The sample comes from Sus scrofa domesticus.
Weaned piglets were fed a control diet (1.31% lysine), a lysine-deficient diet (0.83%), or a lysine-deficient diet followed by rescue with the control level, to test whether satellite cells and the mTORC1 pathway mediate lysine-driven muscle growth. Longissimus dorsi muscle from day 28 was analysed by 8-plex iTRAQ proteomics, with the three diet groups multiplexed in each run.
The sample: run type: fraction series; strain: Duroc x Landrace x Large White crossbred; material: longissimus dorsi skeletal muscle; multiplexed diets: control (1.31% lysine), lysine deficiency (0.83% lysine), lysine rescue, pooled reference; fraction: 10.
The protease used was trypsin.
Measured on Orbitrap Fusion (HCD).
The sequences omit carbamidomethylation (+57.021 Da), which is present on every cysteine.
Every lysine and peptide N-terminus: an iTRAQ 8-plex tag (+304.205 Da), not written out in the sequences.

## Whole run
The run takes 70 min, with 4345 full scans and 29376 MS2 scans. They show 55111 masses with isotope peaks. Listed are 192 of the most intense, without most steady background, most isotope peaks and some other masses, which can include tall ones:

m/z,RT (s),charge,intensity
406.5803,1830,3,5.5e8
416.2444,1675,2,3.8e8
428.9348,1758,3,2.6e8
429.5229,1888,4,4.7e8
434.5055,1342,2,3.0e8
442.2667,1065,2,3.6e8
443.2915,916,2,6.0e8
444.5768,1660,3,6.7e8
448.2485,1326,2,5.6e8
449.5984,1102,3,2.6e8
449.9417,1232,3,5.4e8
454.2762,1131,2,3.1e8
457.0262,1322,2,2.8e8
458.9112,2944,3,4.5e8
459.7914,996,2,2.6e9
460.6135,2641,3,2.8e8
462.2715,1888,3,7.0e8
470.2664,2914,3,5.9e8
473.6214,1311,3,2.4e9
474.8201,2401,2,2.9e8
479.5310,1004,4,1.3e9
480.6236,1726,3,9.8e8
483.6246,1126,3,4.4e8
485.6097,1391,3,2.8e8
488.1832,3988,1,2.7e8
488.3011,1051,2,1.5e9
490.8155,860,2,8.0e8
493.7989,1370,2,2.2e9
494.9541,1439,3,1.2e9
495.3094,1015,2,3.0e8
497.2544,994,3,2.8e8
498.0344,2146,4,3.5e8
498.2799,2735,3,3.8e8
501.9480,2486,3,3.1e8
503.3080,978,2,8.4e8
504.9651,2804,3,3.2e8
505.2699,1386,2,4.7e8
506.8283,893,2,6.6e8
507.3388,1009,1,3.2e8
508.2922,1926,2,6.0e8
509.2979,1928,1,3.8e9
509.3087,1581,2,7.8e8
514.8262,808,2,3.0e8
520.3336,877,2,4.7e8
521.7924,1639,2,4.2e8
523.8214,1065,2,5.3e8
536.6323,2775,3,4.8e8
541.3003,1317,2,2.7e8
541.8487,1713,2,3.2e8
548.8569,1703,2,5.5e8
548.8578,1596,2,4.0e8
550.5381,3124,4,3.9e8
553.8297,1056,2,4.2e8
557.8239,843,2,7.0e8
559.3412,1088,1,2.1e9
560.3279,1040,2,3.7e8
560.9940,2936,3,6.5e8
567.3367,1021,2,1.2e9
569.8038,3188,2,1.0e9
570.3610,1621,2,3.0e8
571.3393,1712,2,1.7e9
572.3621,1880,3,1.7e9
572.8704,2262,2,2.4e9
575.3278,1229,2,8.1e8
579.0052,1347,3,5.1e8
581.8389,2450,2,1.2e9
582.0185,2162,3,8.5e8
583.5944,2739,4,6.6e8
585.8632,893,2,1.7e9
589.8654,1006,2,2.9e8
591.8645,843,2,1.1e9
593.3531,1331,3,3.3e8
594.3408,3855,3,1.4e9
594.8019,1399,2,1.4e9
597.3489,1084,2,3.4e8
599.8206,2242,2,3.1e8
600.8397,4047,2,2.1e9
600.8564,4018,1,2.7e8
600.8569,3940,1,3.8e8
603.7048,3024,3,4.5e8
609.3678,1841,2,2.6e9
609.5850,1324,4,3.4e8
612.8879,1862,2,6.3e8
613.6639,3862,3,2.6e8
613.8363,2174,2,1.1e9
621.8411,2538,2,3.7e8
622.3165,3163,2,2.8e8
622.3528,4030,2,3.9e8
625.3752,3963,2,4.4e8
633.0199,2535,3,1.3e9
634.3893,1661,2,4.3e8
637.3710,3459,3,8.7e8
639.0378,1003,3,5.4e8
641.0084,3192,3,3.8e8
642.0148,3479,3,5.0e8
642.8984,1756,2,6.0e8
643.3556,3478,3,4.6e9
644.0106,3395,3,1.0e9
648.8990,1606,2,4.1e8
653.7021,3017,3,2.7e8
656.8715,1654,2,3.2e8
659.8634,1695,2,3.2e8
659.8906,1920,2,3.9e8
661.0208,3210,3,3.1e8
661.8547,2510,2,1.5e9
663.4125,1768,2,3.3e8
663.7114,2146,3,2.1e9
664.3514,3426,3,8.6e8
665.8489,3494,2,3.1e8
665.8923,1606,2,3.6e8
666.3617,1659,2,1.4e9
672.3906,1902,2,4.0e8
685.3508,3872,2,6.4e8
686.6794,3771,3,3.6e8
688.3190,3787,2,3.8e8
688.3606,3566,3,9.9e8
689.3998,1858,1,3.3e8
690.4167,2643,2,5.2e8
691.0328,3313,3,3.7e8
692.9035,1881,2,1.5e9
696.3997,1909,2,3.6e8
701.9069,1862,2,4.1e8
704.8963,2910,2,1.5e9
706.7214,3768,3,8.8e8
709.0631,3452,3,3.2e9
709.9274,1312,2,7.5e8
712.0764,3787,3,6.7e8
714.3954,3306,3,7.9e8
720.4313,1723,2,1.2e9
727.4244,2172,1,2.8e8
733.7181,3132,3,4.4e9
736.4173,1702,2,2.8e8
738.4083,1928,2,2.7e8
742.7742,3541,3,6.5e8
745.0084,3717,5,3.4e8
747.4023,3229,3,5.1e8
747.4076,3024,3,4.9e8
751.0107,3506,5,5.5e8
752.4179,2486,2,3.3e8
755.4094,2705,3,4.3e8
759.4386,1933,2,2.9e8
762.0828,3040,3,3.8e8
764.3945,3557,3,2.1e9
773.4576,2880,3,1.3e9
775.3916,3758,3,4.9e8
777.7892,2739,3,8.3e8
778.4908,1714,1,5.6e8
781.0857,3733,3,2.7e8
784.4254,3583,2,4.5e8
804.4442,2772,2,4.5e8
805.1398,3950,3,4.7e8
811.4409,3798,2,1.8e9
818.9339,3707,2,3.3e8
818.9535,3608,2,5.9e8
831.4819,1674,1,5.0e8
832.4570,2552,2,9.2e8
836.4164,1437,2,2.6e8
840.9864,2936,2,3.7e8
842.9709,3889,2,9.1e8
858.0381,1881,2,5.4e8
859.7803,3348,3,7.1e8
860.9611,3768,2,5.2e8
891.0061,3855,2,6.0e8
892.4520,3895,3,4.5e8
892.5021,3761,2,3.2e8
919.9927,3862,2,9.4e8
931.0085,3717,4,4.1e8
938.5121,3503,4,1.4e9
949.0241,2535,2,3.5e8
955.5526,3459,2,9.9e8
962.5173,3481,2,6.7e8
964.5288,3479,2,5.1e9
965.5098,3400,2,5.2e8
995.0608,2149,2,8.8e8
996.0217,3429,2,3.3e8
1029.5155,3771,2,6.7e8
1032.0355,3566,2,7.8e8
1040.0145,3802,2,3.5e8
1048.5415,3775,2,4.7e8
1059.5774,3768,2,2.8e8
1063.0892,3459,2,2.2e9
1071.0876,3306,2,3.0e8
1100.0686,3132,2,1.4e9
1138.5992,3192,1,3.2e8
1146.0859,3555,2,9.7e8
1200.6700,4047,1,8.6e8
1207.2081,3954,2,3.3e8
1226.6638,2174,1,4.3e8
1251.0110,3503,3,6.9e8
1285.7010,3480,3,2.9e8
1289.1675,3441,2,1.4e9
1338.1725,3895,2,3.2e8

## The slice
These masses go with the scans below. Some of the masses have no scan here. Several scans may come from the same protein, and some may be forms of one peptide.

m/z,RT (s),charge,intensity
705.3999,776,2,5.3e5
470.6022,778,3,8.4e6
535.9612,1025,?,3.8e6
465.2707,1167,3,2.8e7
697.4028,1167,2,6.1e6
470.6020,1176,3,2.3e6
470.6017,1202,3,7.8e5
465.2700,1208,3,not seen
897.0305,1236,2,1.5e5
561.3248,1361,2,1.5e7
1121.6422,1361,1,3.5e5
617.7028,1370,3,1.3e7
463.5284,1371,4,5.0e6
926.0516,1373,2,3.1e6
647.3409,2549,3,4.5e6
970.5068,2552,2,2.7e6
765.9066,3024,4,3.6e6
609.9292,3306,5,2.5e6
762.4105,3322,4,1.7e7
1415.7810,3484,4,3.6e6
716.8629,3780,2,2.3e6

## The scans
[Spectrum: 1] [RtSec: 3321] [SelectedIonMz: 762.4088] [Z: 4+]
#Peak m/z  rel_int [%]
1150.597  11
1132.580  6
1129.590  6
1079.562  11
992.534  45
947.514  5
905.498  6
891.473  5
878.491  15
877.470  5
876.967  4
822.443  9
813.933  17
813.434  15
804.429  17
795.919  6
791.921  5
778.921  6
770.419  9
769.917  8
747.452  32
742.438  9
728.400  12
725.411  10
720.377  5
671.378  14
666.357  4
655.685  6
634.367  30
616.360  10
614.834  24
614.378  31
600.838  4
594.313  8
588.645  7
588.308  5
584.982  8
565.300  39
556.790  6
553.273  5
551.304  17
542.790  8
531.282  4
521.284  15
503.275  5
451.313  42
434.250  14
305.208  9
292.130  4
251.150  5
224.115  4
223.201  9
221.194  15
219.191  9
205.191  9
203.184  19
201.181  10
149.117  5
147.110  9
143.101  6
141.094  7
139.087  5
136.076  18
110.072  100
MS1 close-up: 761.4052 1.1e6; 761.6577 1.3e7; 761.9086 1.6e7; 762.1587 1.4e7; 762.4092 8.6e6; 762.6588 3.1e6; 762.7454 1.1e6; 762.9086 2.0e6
Candidates:
1. ESLIMNHVLNTSHLASSYQYK as its M+3 isotope (secure, 99%)
What each peak is: {"y1+": 451.31, "y2+": 614.38, "y3+": 742.44, "y4+": 905.50, "y6+": 1079.56, "y7+": 1150.60, "b1+": 434.25, "b2+": 521.28, "b3+": 634.37, "b4+": 747.45, "b5+": 878.49, "b6+": 992.53, "b7+": 1129.59, "b7++": 565.30, "b8++": 614.83, "b9++": 671.38, "b10++": 728.40, "b11++": 778.92, "b12++": 822.44, "b13+++": 594.31, "b14++": 947.51, "b15+++": 655.69, "y3-NH3+": 725.41, "y6-H2O++": 531.28, "y7-H2O+": 1132.58, "b2-H2O+": 503.28, "b3-H2O+": 616.36, "b7-NH3++": 556.79, "b11-H2O++": 769.92, "b12-H2O++": 813.43, "internal HL": 251.15, "internal YQ": 292.13, "imm(H)": 110.07, "imm(Y)": 136.08, "b11-H2O++ isotope": 770.42, "b12-H2O++ isotope": 813.93}

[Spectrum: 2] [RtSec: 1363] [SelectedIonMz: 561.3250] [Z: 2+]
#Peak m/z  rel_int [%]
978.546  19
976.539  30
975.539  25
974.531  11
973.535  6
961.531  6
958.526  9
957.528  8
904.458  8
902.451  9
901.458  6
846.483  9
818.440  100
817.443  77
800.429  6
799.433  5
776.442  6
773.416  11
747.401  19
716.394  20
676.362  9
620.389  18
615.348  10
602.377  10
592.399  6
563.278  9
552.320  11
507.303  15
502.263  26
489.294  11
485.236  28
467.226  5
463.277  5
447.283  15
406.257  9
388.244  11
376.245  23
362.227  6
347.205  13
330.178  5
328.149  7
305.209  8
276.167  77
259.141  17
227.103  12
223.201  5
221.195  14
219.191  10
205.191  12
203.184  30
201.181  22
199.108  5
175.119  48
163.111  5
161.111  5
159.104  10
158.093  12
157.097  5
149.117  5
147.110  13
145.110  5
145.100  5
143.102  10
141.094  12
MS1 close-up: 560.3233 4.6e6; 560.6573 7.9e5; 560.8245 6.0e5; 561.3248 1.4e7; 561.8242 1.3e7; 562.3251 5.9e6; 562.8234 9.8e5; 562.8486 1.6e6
Candidates:
1. TTLPETR (probable, 95%)
What each peak is: {"y1+": 175.12, "y2+": 276.17, "y4+": 502.26, "y5+": 615.35, "y6+": 716.39, "b1+": 406.26, "b2+": 507.30, "b3+": 620.39, "b5+": 846.48, "y1-NH3+": 158.09, "y2-NH3+": 259.14, "y4-NH3+": 485.24, "b2-H2O+": 489.29, "b3-H2O+": 602.38, "a3+": 592.40, "precursor-H2O++": 552.32, "internal PET": 328.15}

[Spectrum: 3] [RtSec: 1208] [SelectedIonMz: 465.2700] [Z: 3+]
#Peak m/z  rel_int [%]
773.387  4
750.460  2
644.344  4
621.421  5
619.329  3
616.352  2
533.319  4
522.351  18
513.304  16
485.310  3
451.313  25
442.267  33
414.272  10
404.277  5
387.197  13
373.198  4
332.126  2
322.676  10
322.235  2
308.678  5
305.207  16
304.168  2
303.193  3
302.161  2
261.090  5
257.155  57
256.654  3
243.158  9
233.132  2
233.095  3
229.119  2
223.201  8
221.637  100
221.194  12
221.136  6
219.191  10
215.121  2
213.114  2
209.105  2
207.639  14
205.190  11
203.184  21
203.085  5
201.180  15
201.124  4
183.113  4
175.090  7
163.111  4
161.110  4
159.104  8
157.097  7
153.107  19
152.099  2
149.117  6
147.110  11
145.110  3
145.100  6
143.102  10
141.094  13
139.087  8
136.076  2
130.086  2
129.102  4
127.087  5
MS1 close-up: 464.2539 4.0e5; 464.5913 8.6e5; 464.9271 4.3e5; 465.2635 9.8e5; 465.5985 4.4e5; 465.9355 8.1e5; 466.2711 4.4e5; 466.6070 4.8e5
Candidates:
1. HAMEVAK (secure, 99%)
What each peak is: {"y1+": 451.31, "y2+": 522.35, "y3+": 621.42, "y4+": 750.46, "b1+": 442.27, "b1++": 221.64, "b2+": 513.30, "b2++": 257.16, "b3+": 644.34, "b3++": 322.68, "b4+": 773.39, "b4++": 387.20, "a1+": 414.27, "a2+": 485.31, "a3+": 616.35, "internal AM-CO": 175.09, "internal AM": 203.09, "internal EV": 229.12, "internal ME-CO": 233.10, "internal ME": 261.09, "internal AME": 332.13, "tag ion": 305.21}

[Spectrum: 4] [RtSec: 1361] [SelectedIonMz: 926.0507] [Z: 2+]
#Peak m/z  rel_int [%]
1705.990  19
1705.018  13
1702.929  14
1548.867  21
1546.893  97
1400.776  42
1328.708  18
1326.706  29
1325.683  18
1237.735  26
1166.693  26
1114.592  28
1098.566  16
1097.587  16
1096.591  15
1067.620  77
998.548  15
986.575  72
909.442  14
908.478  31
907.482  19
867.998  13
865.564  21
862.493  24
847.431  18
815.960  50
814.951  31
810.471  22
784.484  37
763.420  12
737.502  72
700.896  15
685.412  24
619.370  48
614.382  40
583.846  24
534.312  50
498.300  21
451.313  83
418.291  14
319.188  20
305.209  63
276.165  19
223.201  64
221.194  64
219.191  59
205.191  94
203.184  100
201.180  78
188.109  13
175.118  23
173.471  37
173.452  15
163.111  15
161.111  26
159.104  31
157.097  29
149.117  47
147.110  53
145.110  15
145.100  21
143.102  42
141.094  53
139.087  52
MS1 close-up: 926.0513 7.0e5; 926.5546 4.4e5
Candidates:
1. KQSDVAYK (secure, 99%)
What each peak is: {"y1+": 451.31, "y2+": 614.38, "y3+": 685.41, "y4+": 784.48, "y7+": 1114.59, "b1+": 737.50, "b2+": 865.56, "b4+": 1067.62, "b4++": 534.31, "b5+": 1166.69, "b5++": 583.85, "b6+": 1237.74, "b6++": 619.37, "b7+": 1400.78, "b7++": 700.90, "y7-H2O+": 1096.59, "y7-NH3+": 1097.59, "tag ion": 305.21}

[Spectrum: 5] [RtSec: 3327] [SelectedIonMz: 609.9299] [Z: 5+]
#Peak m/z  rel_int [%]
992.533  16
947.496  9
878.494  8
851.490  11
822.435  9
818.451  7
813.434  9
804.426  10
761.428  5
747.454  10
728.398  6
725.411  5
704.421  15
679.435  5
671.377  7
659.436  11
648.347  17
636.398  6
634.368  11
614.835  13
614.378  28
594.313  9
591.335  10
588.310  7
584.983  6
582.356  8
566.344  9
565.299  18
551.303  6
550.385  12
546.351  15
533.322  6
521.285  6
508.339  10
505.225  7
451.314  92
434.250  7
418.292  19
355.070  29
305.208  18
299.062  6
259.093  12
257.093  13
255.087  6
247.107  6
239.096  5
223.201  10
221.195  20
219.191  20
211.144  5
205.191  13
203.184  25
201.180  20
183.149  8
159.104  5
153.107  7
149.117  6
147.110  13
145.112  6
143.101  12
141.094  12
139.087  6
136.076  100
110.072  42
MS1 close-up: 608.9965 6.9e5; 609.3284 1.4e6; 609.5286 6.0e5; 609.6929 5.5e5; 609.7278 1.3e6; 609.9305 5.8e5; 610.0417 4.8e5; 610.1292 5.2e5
Candidates:
1. ESLIMNHVLNTSHLASSYQYK as its M+2 isotope (probable, 95%)
What each peak is: {"y1+": 451.31, "y2+": 614.38, "b1+": 434.25, "b2+": 521.29, "b3+": 634.37, "b4+": 747.45, "b5+": 878.49, "b6+": 992.53, "b7++": 565.30, "b8++": 614.84, "b9++": 671.38, "b10++": 728.40, "b12++": 822.44, "b13+++": 594.31, "b14++": 947.50, "y3-NH3+": 725.41, "b12-H2O++": 813.43, "imm(H)": 110.07, "imm(Y)": 136.08}

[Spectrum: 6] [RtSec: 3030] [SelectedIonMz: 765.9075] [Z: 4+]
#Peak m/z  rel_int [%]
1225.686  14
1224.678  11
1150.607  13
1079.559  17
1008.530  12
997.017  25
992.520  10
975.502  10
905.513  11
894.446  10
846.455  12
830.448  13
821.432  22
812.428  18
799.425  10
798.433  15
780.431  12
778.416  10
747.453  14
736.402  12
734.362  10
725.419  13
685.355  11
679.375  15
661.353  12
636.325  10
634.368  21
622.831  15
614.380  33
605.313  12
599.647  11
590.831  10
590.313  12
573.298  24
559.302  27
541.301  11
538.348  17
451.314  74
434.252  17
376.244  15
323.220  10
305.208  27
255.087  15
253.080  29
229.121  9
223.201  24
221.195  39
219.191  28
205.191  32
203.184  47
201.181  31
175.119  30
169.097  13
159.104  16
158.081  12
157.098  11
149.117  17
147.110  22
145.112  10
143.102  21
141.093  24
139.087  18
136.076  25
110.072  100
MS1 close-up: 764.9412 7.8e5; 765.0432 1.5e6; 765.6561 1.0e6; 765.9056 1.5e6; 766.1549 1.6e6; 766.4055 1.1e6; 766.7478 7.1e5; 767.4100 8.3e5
Candidates:
1. ESLIM(ox)NHVLNTSHLASSYQYK as its M+1 isotope (secure, 98%)
What each peak is: {"y1+": 451.31, "y2+": 614.38, "y4+": 905.51, "y5+": 992.52, "y6+": 1079.56, "y7+": 1150.61, "b1+": 434.25, "b3+": 634.37, "b4+": 747.45, "b6+": 1008.53, "b7++": 573.30, "b8++": 622.83, "b9++": 679.38, "b10++": 736.40, "b12++": 830.45, "b13+++": 599.65, "y3-NH3+": 725.42, "y5-NH3+": 975.50, "b11-NH3++": 778.42, "b12-H2O++": 821.43, "imm(H)": 110.07, "imm(Y)": 136.08}

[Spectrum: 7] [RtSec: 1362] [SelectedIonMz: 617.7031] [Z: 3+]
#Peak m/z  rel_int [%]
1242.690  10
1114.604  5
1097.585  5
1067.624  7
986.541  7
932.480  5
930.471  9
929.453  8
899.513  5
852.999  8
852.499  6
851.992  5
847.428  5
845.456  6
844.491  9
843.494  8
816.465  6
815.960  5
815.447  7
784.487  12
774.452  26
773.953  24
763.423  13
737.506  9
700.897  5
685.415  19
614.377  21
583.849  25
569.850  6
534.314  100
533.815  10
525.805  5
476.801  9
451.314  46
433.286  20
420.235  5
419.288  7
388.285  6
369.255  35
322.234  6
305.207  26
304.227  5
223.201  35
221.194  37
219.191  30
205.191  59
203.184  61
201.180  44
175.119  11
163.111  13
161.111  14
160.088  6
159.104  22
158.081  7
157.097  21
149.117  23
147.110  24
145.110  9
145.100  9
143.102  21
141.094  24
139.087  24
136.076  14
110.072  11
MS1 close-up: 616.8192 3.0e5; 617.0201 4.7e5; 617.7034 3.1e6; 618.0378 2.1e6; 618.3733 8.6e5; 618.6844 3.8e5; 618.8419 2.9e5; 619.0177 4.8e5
The same neutral mass as scan 4, at another charge and at about the same time. Recurring here: scan 4's b4++, b5++, b7++, y1+, y2+, y3+, y4+ and y7+.
Candidates:
1. KQSDVAYK (secure, 99%)
What each peak is: {"y1+": 451.31, "y2+": 614.38, "y3+": 685.42, "y4+": 784.49, "y5+": 899.51, "y6+": 986.54, "y7+": 1114.60, "b1+": 737.51, "b1++": 369.26, "b2++": 433.29, "b3++": 476.80, "b4+": 1067.62, "b4++": 534.31, "b5++": 583.85, "b7++": 700.90, "b4-NH3++": 525.81, "imm(Y)": 136.08}

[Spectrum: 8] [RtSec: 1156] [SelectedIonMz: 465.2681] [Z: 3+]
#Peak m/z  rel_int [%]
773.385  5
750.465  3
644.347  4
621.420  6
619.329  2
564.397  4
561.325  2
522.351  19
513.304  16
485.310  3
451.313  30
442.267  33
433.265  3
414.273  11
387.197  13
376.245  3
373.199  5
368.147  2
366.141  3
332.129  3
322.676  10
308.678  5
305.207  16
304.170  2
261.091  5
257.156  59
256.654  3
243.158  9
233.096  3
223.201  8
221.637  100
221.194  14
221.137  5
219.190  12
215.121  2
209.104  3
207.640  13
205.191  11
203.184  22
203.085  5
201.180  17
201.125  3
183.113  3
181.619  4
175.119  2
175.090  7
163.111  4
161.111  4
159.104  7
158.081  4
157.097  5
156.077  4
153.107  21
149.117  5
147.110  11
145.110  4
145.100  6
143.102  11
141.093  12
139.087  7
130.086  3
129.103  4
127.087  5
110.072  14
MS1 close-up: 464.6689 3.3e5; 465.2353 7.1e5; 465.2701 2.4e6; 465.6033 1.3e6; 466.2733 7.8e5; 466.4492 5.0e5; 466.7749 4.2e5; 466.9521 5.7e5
Same precursor as scan 3. Recurring here: that scan's b3+, b3++, b4+, b4++, y1+, y2+, y3+ and y4+.
Candidates:
1. HAMEVAK (secure, 98%)
What each peak is: {"y1+": 451.31, "y2+": 522.35, "y3+": 621.42, "y4+": 750.47, "b1+": 442.27, "b1++": 221.64, "b2+": 513.30, "b2++": 257.16, "b3+": 644.35, "b3++": 322.68, "b4+": 773.39, "b4++": 387.20, "a1+": 414.27, "a2+": 485.31, "internal AM-CO": 175.09, "internal AM": 203.09, "internal ME-CO": 233.10, "internal ME": 261.09, "imm(H)": 110.07, "tag ion": 305.21}

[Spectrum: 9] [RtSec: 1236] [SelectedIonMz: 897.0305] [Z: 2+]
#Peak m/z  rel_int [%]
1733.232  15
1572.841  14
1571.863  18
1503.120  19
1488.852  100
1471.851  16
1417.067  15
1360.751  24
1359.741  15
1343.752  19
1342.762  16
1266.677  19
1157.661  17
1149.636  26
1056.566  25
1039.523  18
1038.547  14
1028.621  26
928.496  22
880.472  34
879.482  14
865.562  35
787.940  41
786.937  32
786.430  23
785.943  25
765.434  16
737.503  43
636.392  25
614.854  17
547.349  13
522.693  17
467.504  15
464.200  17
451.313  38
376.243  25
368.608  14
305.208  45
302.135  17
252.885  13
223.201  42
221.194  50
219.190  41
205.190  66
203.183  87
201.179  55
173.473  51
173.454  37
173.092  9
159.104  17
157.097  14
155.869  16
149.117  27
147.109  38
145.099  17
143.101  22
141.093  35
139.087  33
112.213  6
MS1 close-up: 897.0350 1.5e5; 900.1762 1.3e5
Candidates:
1. KQYEANK (secure, 99%)
What each peak is: {"y1+": 451.31, "y3+": 636.39, "y4+": 765.43, "y5+": 928.50, "b1+": 737.50, "b2+": 865.56, "b3+": 1028.62, "b4+": 1157.66, "b5++": 614.85, "y6-H2O+": 1038.55, "y6-NH3+": 1039.52, "tag ion": 305.21}

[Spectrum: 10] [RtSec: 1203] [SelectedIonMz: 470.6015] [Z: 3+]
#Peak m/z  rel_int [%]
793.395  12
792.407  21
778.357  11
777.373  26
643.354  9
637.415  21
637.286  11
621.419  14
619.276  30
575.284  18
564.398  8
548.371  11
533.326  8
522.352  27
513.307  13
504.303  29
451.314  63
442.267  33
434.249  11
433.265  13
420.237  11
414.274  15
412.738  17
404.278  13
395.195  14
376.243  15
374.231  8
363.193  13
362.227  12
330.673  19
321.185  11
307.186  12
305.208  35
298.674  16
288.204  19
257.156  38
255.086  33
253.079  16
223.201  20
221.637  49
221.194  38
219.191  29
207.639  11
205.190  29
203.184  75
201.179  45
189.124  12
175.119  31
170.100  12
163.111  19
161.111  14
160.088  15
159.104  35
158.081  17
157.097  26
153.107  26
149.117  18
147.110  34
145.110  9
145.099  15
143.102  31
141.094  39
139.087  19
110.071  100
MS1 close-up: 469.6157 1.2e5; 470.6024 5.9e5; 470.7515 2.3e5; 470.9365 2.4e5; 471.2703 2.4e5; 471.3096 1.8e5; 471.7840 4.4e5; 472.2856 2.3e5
Compared with scan 3, the neutral mass is about 15.99 Da heavier. Shared peaks include that scan's b1+, b1++, b2+, b2++, y1+, y2+ and y3+. Moved by the same mass, divided by the ion's charge: scan 3's b3++ to 330.67, b4++ to 395.20.
Candidates:
1. HAM(ox)EVAK (secure, 99%)
What each peak is: {"y1+": 451.31, "y2+": 522.35, "y3+": 621.42, "b1+": 442.27, "b1++": 221.64, "b2+": 513.31, "b2++": 257.16, "b3++": 330.67, "b4++": 395.20, "a1+": 414.27, "imm(H)": 110.07, "tag ion": 305.21}

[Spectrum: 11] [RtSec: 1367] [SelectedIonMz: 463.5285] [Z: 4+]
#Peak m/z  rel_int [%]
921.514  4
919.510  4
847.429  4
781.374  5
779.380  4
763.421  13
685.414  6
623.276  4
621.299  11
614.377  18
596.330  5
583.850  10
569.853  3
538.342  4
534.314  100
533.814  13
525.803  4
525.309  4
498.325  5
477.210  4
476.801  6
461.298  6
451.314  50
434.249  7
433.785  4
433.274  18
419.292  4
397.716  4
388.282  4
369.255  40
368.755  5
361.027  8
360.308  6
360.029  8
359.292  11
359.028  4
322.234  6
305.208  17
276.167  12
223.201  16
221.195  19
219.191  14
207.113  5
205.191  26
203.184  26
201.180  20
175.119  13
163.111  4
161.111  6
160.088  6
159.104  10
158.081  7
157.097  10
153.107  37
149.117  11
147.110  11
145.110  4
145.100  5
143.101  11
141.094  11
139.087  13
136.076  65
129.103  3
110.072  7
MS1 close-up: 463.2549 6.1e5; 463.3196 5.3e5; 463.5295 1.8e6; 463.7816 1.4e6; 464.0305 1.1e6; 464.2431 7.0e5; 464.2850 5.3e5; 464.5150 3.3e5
Same neutral mass as scan 4, at another charge and at about the same time. Recurring here: scan 4's b4++, b5++, y1+, y2+ and y3+.
Candidates:
1. KQSDVAYK (secure, 99%)
What each peak is: {"y1+": 451.31, "y2+": 614.38, "y3+": 685.41, "b1++": 369.26, "b3++": 476.80, "b4++": 534.31, "b5++": 583.85, "b4-H2O++": 525.31, "b4-NH3++": 525.80, "imm(Y)": 136.08, "tag ion": 305.21}

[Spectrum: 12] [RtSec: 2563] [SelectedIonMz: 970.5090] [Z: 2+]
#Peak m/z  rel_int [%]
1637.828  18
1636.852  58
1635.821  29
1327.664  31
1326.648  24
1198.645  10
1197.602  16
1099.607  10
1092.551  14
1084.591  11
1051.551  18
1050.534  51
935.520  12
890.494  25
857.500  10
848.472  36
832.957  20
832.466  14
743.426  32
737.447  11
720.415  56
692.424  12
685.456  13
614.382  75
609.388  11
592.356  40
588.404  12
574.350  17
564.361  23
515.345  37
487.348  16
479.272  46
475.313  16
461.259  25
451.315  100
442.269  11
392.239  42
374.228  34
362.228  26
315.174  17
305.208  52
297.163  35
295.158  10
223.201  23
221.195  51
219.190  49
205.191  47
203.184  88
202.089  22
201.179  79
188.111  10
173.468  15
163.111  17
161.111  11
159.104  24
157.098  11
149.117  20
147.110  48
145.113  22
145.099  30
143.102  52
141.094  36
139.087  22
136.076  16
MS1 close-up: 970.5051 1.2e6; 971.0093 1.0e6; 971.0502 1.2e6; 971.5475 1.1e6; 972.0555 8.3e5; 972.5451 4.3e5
Candidates:
1. SSLQQSDFEYK (secure, 99%)
What each peak is: {"y1+": 451.32, "y2+": 614.38, "y3+": 743.43, "y4+": 890.49, "y6+": 1092.55, "b1+": 392.24, "b2+": 479.27, "b3+": 592.36, "b4+": 720.42, "b5+": 848.47, "b6+": 935.52, "b7+": 1050.53, "b8+": 1197.60, "b9+": 1326.65, "b2-H2O+": 461.26, "b3-H2O+": 574.35, "a3+": 564.36, "a4+": 692.42, "imm(Y)": 136.08}

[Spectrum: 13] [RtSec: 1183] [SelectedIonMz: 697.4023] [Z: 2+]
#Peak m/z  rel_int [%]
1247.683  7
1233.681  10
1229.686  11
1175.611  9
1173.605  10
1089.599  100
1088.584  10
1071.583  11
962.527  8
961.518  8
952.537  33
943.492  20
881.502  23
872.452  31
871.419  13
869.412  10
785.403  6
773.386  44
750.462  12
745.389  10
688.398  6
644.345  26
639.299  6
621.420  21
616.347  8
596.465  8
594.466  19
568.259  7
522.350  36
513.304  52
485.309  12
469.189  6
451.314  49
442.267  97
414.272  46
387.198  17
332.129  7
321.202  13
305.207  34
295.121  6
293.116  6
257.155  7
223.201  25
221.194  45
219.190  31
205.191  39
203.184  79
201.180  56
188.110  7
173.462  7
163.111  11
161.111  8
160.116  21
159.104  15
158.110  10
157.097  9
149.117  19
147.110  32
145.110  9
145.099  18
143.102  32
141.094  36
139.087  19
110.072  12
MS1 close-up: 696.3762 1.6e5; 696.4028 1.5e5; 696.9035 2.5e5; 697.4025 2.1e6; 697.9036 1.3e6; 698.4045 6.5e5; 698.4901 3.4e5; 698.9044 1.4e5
Same neutral mass as scan 3, in a different charge state and at about the same time. The peaks in common include that scan's b2+, b3+, b4+, b4++, y1+, y2+, y3+ and y4+.
Candidates:
1. HAMEVAK (secure, 99%)
What each peak is: {"y1+": 451.31, "y2+": 522.35, "y3+": 621.42, "y4+": 750.46, "y5+": 881.50, "y6+": 952.54, "b1+": 442.27, "b2+": 513.30, "b3+": 644.35, "b4+": 773.39, "b4++": 387.20, "b5+": 872.45, "b6+": 943.49, "a1+": 414.27, "a2+": 485.31, "a3+": 616.35, "a4+": 745.39, "precursor-H2O++": 688.40, "imm(H)": 110.07}

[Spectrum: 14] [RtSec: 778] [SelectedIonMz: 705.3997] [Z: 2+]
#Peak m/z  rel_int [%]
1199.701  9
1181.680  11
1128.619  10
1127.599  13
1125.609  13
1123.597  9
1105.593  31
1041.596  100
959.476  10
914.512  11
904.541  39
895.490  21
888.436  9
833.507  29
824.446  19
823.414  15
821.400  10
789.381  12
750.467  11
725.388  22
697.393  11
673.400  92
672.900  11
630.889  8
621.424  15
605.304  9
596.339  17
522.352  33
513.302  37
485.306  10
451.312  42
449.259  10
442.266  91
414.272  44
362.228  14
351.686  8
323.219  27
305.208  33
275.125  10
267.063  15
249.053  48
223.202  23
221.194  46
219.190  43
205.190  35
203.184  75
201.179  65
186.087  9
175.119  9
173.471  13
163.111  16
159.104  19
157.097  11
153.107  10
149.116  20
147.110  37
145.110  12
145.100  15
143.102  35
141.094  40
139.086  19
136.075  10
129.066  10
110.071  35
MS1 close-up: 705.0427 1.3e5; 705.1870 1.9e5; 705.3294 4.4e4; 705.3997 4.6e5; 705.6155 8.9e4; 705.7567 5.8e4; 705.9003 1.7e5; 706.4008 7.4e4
The same neutral mass as scan 10, at another charge, but 7 min earlier. Recurring here: that scan's b1+, b2+, y1+, y2+ and y3+.
Candidates:
1. HAM(ox)EVAK (secure, 99%)
What each peak is: {"y1+": 451.31, "y2+": 522.35, "y3+": 621.42, "y4+": 750.47, "y5++": 449.26, "b1+": 442.27, "b2+": 513.30, "b4+": 789.38, "b5+": 888.44, "b6+": 959.48, "b3-CH4SO+": 596.34, "b4-CH4SO+": 725.39, "b5-CH4SO+": 824.45, "b6-CH4SO+": 895.49, "a1+": 414.27, "a2+": 485.31, "precursor-CH4SO++": 673.40, "imm(H)": 110.07, "tag ion": 305.21}

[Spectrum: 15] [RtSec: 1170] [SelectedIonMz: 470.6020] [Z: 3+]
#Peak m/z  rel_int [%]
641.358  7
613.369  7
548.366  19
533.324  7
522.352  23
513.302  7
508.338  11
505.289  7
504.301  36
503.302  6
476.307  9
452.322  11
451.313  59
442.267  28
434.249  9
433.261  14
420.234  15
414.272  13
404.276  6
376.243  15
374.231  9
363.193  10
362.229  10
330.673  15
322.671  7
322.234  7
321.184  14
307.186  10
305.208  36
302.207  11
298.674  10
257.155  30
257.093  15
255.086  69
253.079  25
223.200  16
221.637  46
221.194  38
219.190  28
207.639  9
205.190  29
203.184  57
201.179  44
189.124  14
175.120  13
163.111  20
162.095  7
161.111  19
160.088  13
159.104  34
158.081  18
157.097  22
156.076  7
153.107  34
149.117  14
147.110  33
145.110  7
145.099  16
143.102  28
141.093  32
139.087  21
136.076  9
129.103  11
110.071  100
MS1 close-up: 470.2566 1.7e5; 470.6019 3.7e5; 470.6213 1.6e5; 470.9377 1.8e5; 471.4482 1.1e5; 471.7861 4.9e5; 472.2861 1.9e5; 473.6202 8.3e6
Same neutral mass as scan 14, in a different charge state, but 7 min later. Recurring here: that scan's b1+, b2+, y1+ and y2+.
Candidates:
1. HAM(ox)EVAK (probable, 90%)
What each peak is: {"y1+": 451.31, "y2+": 522.35, "b1+": 442.27, "b1++": 221.64, "b2+": 513.30, "b2++": 257.16, "b3++": 330.67, "a1+": 414.27, "imm(H)": 110.07, "tag ion": 305.21}

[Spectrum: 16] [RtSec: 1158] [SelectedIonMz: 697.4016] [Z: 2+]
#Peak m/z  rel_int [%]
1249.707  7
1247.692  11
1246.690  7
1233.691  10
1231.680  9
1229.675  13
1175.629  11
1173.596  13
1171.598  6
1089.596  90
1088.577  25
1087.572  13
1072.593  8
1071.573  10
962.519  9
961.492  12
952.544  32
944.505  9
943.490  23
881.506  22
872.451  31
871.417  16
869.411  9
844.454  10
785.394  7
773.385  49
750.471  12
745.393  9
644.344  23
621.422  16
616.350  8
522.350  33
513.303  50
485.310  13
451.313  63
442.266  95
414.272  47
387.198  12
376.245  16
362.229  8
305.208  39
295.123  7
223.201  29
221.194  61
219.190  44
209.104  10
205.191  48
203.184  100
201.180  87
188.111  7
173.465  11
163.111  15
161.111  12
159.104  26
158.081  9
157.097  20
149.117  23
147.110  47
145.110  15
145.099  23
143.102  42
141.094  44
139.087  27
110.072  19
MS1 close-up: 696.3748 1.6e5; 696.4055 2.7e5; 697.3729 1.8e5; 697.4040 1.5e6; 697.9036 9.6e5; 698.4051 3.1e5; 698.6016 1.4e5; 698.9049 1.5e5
The same neutral mass as scan 3, in a different charge state. The peaks in common include scan 3's b2+, b3+, b4+, b4++, y1+, y2+, y3+ and y4+.
Candidates:
1. HAMEVAK (secure, 99%)
What each peak is: {"y1+": 451.31, "y2+": 522.35, "y3+": 621.42, "y4+": 750.47, "y5+": 881.51, "y6+": 952.54, "b1+": 442.27, "b2+": 513.30, "b3+": 644.34, "b4+": 773.39, "b4++": 387.20, "b5+": 872.45, "b6+": 943.49, "a1+": 414.27, "a2+": 485.31, "a3+": 616.35, "a4+": 745.39, "a5+": 844.45, "imm(H)": 110.07, "tag ion": 305.21}

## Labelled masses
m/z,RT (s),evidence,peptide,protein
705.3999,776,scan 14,HAM(ox)EVAK,Nebulin isoform 3 (A0A481BBQ7)
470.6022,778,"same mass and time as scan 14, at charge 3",HAM(ox)EVAK,Nebulin isoform 3 (A0A481BBQ7)
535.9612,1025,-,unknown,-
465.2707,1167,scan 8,HAMEVAK,Nebulin isoform 3 (A0A481BBQ7)
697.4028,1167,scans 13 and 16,HAMEVAK,Nebulin isoform 3 (A0A481BBQ7)
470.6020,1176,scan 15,HAM(ox)EVAK,Nebulin isoform 3 (A0A481BBQ7)
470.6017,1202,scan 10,HAM(ox)EVAK,Nebulin isoform 3 (A0A481BBQ7)
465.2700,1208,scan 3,HAMEVAK,Nebulin isoform 3 (A0A481BBQ7)
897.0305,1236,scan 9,KQYEANK,Nebulin isoform 3 (A0A481BBQ7)
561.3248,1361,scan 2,TTLPETR,Nebulin isoform 3 (A0A481BBQ7)
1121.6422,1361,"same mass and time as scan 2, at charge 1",TTLPETR,Nebulin isoform 3 (A0A481BBQ7)
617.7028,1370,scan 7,KQSDVAYK,Nebulin isoform 3 (A0A481BBQ7)
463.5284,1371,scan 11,KQSDVAYK,Nebulin isoform 3 (A0A481BBQ7)
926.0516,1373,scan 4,KQSDVAYK,Nebulin isoform 3 (A0A481BBQ7)
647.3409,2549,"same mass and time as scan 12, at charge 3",SSLQQSDFEYK,Nebulin isoform 3 (A0A481BBQ7)
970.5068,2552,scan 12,SSLQQSDFEYK,Nebulin isoform 3 (A0A481BBQ7)
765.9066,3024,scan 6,ESLIM(ox)NHVLNTSHLASSYQYK as its M+1 isotope,Nebulin isoform 3 (A0A481BBQ7)
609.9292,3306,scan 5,ESLIMNHVLNTSHLASSYQYK as its M+2 isotope,Nebulin isoform 3 (A0A481BBQ7)
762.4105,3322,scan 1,ESLIMNHVLNTSHLASSYQYK as its M+3 isotope,Nebulin isoform 3 (A0A481BBQ7)
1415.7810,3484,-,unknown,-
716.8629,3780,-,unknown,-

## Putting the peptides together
- Scans 1, 2, 3, 4, 5, 6, 7, 8, 9, 10, 11, 12, 13, 14, 15 and 16: 6 peptides of Nebulin isoform 3 (A0A481BBQ7). These scans cover residues 5522-5528, 5546-5556, 5639-5645, 5686-5700 and 5821-5841 of its 6704 residues.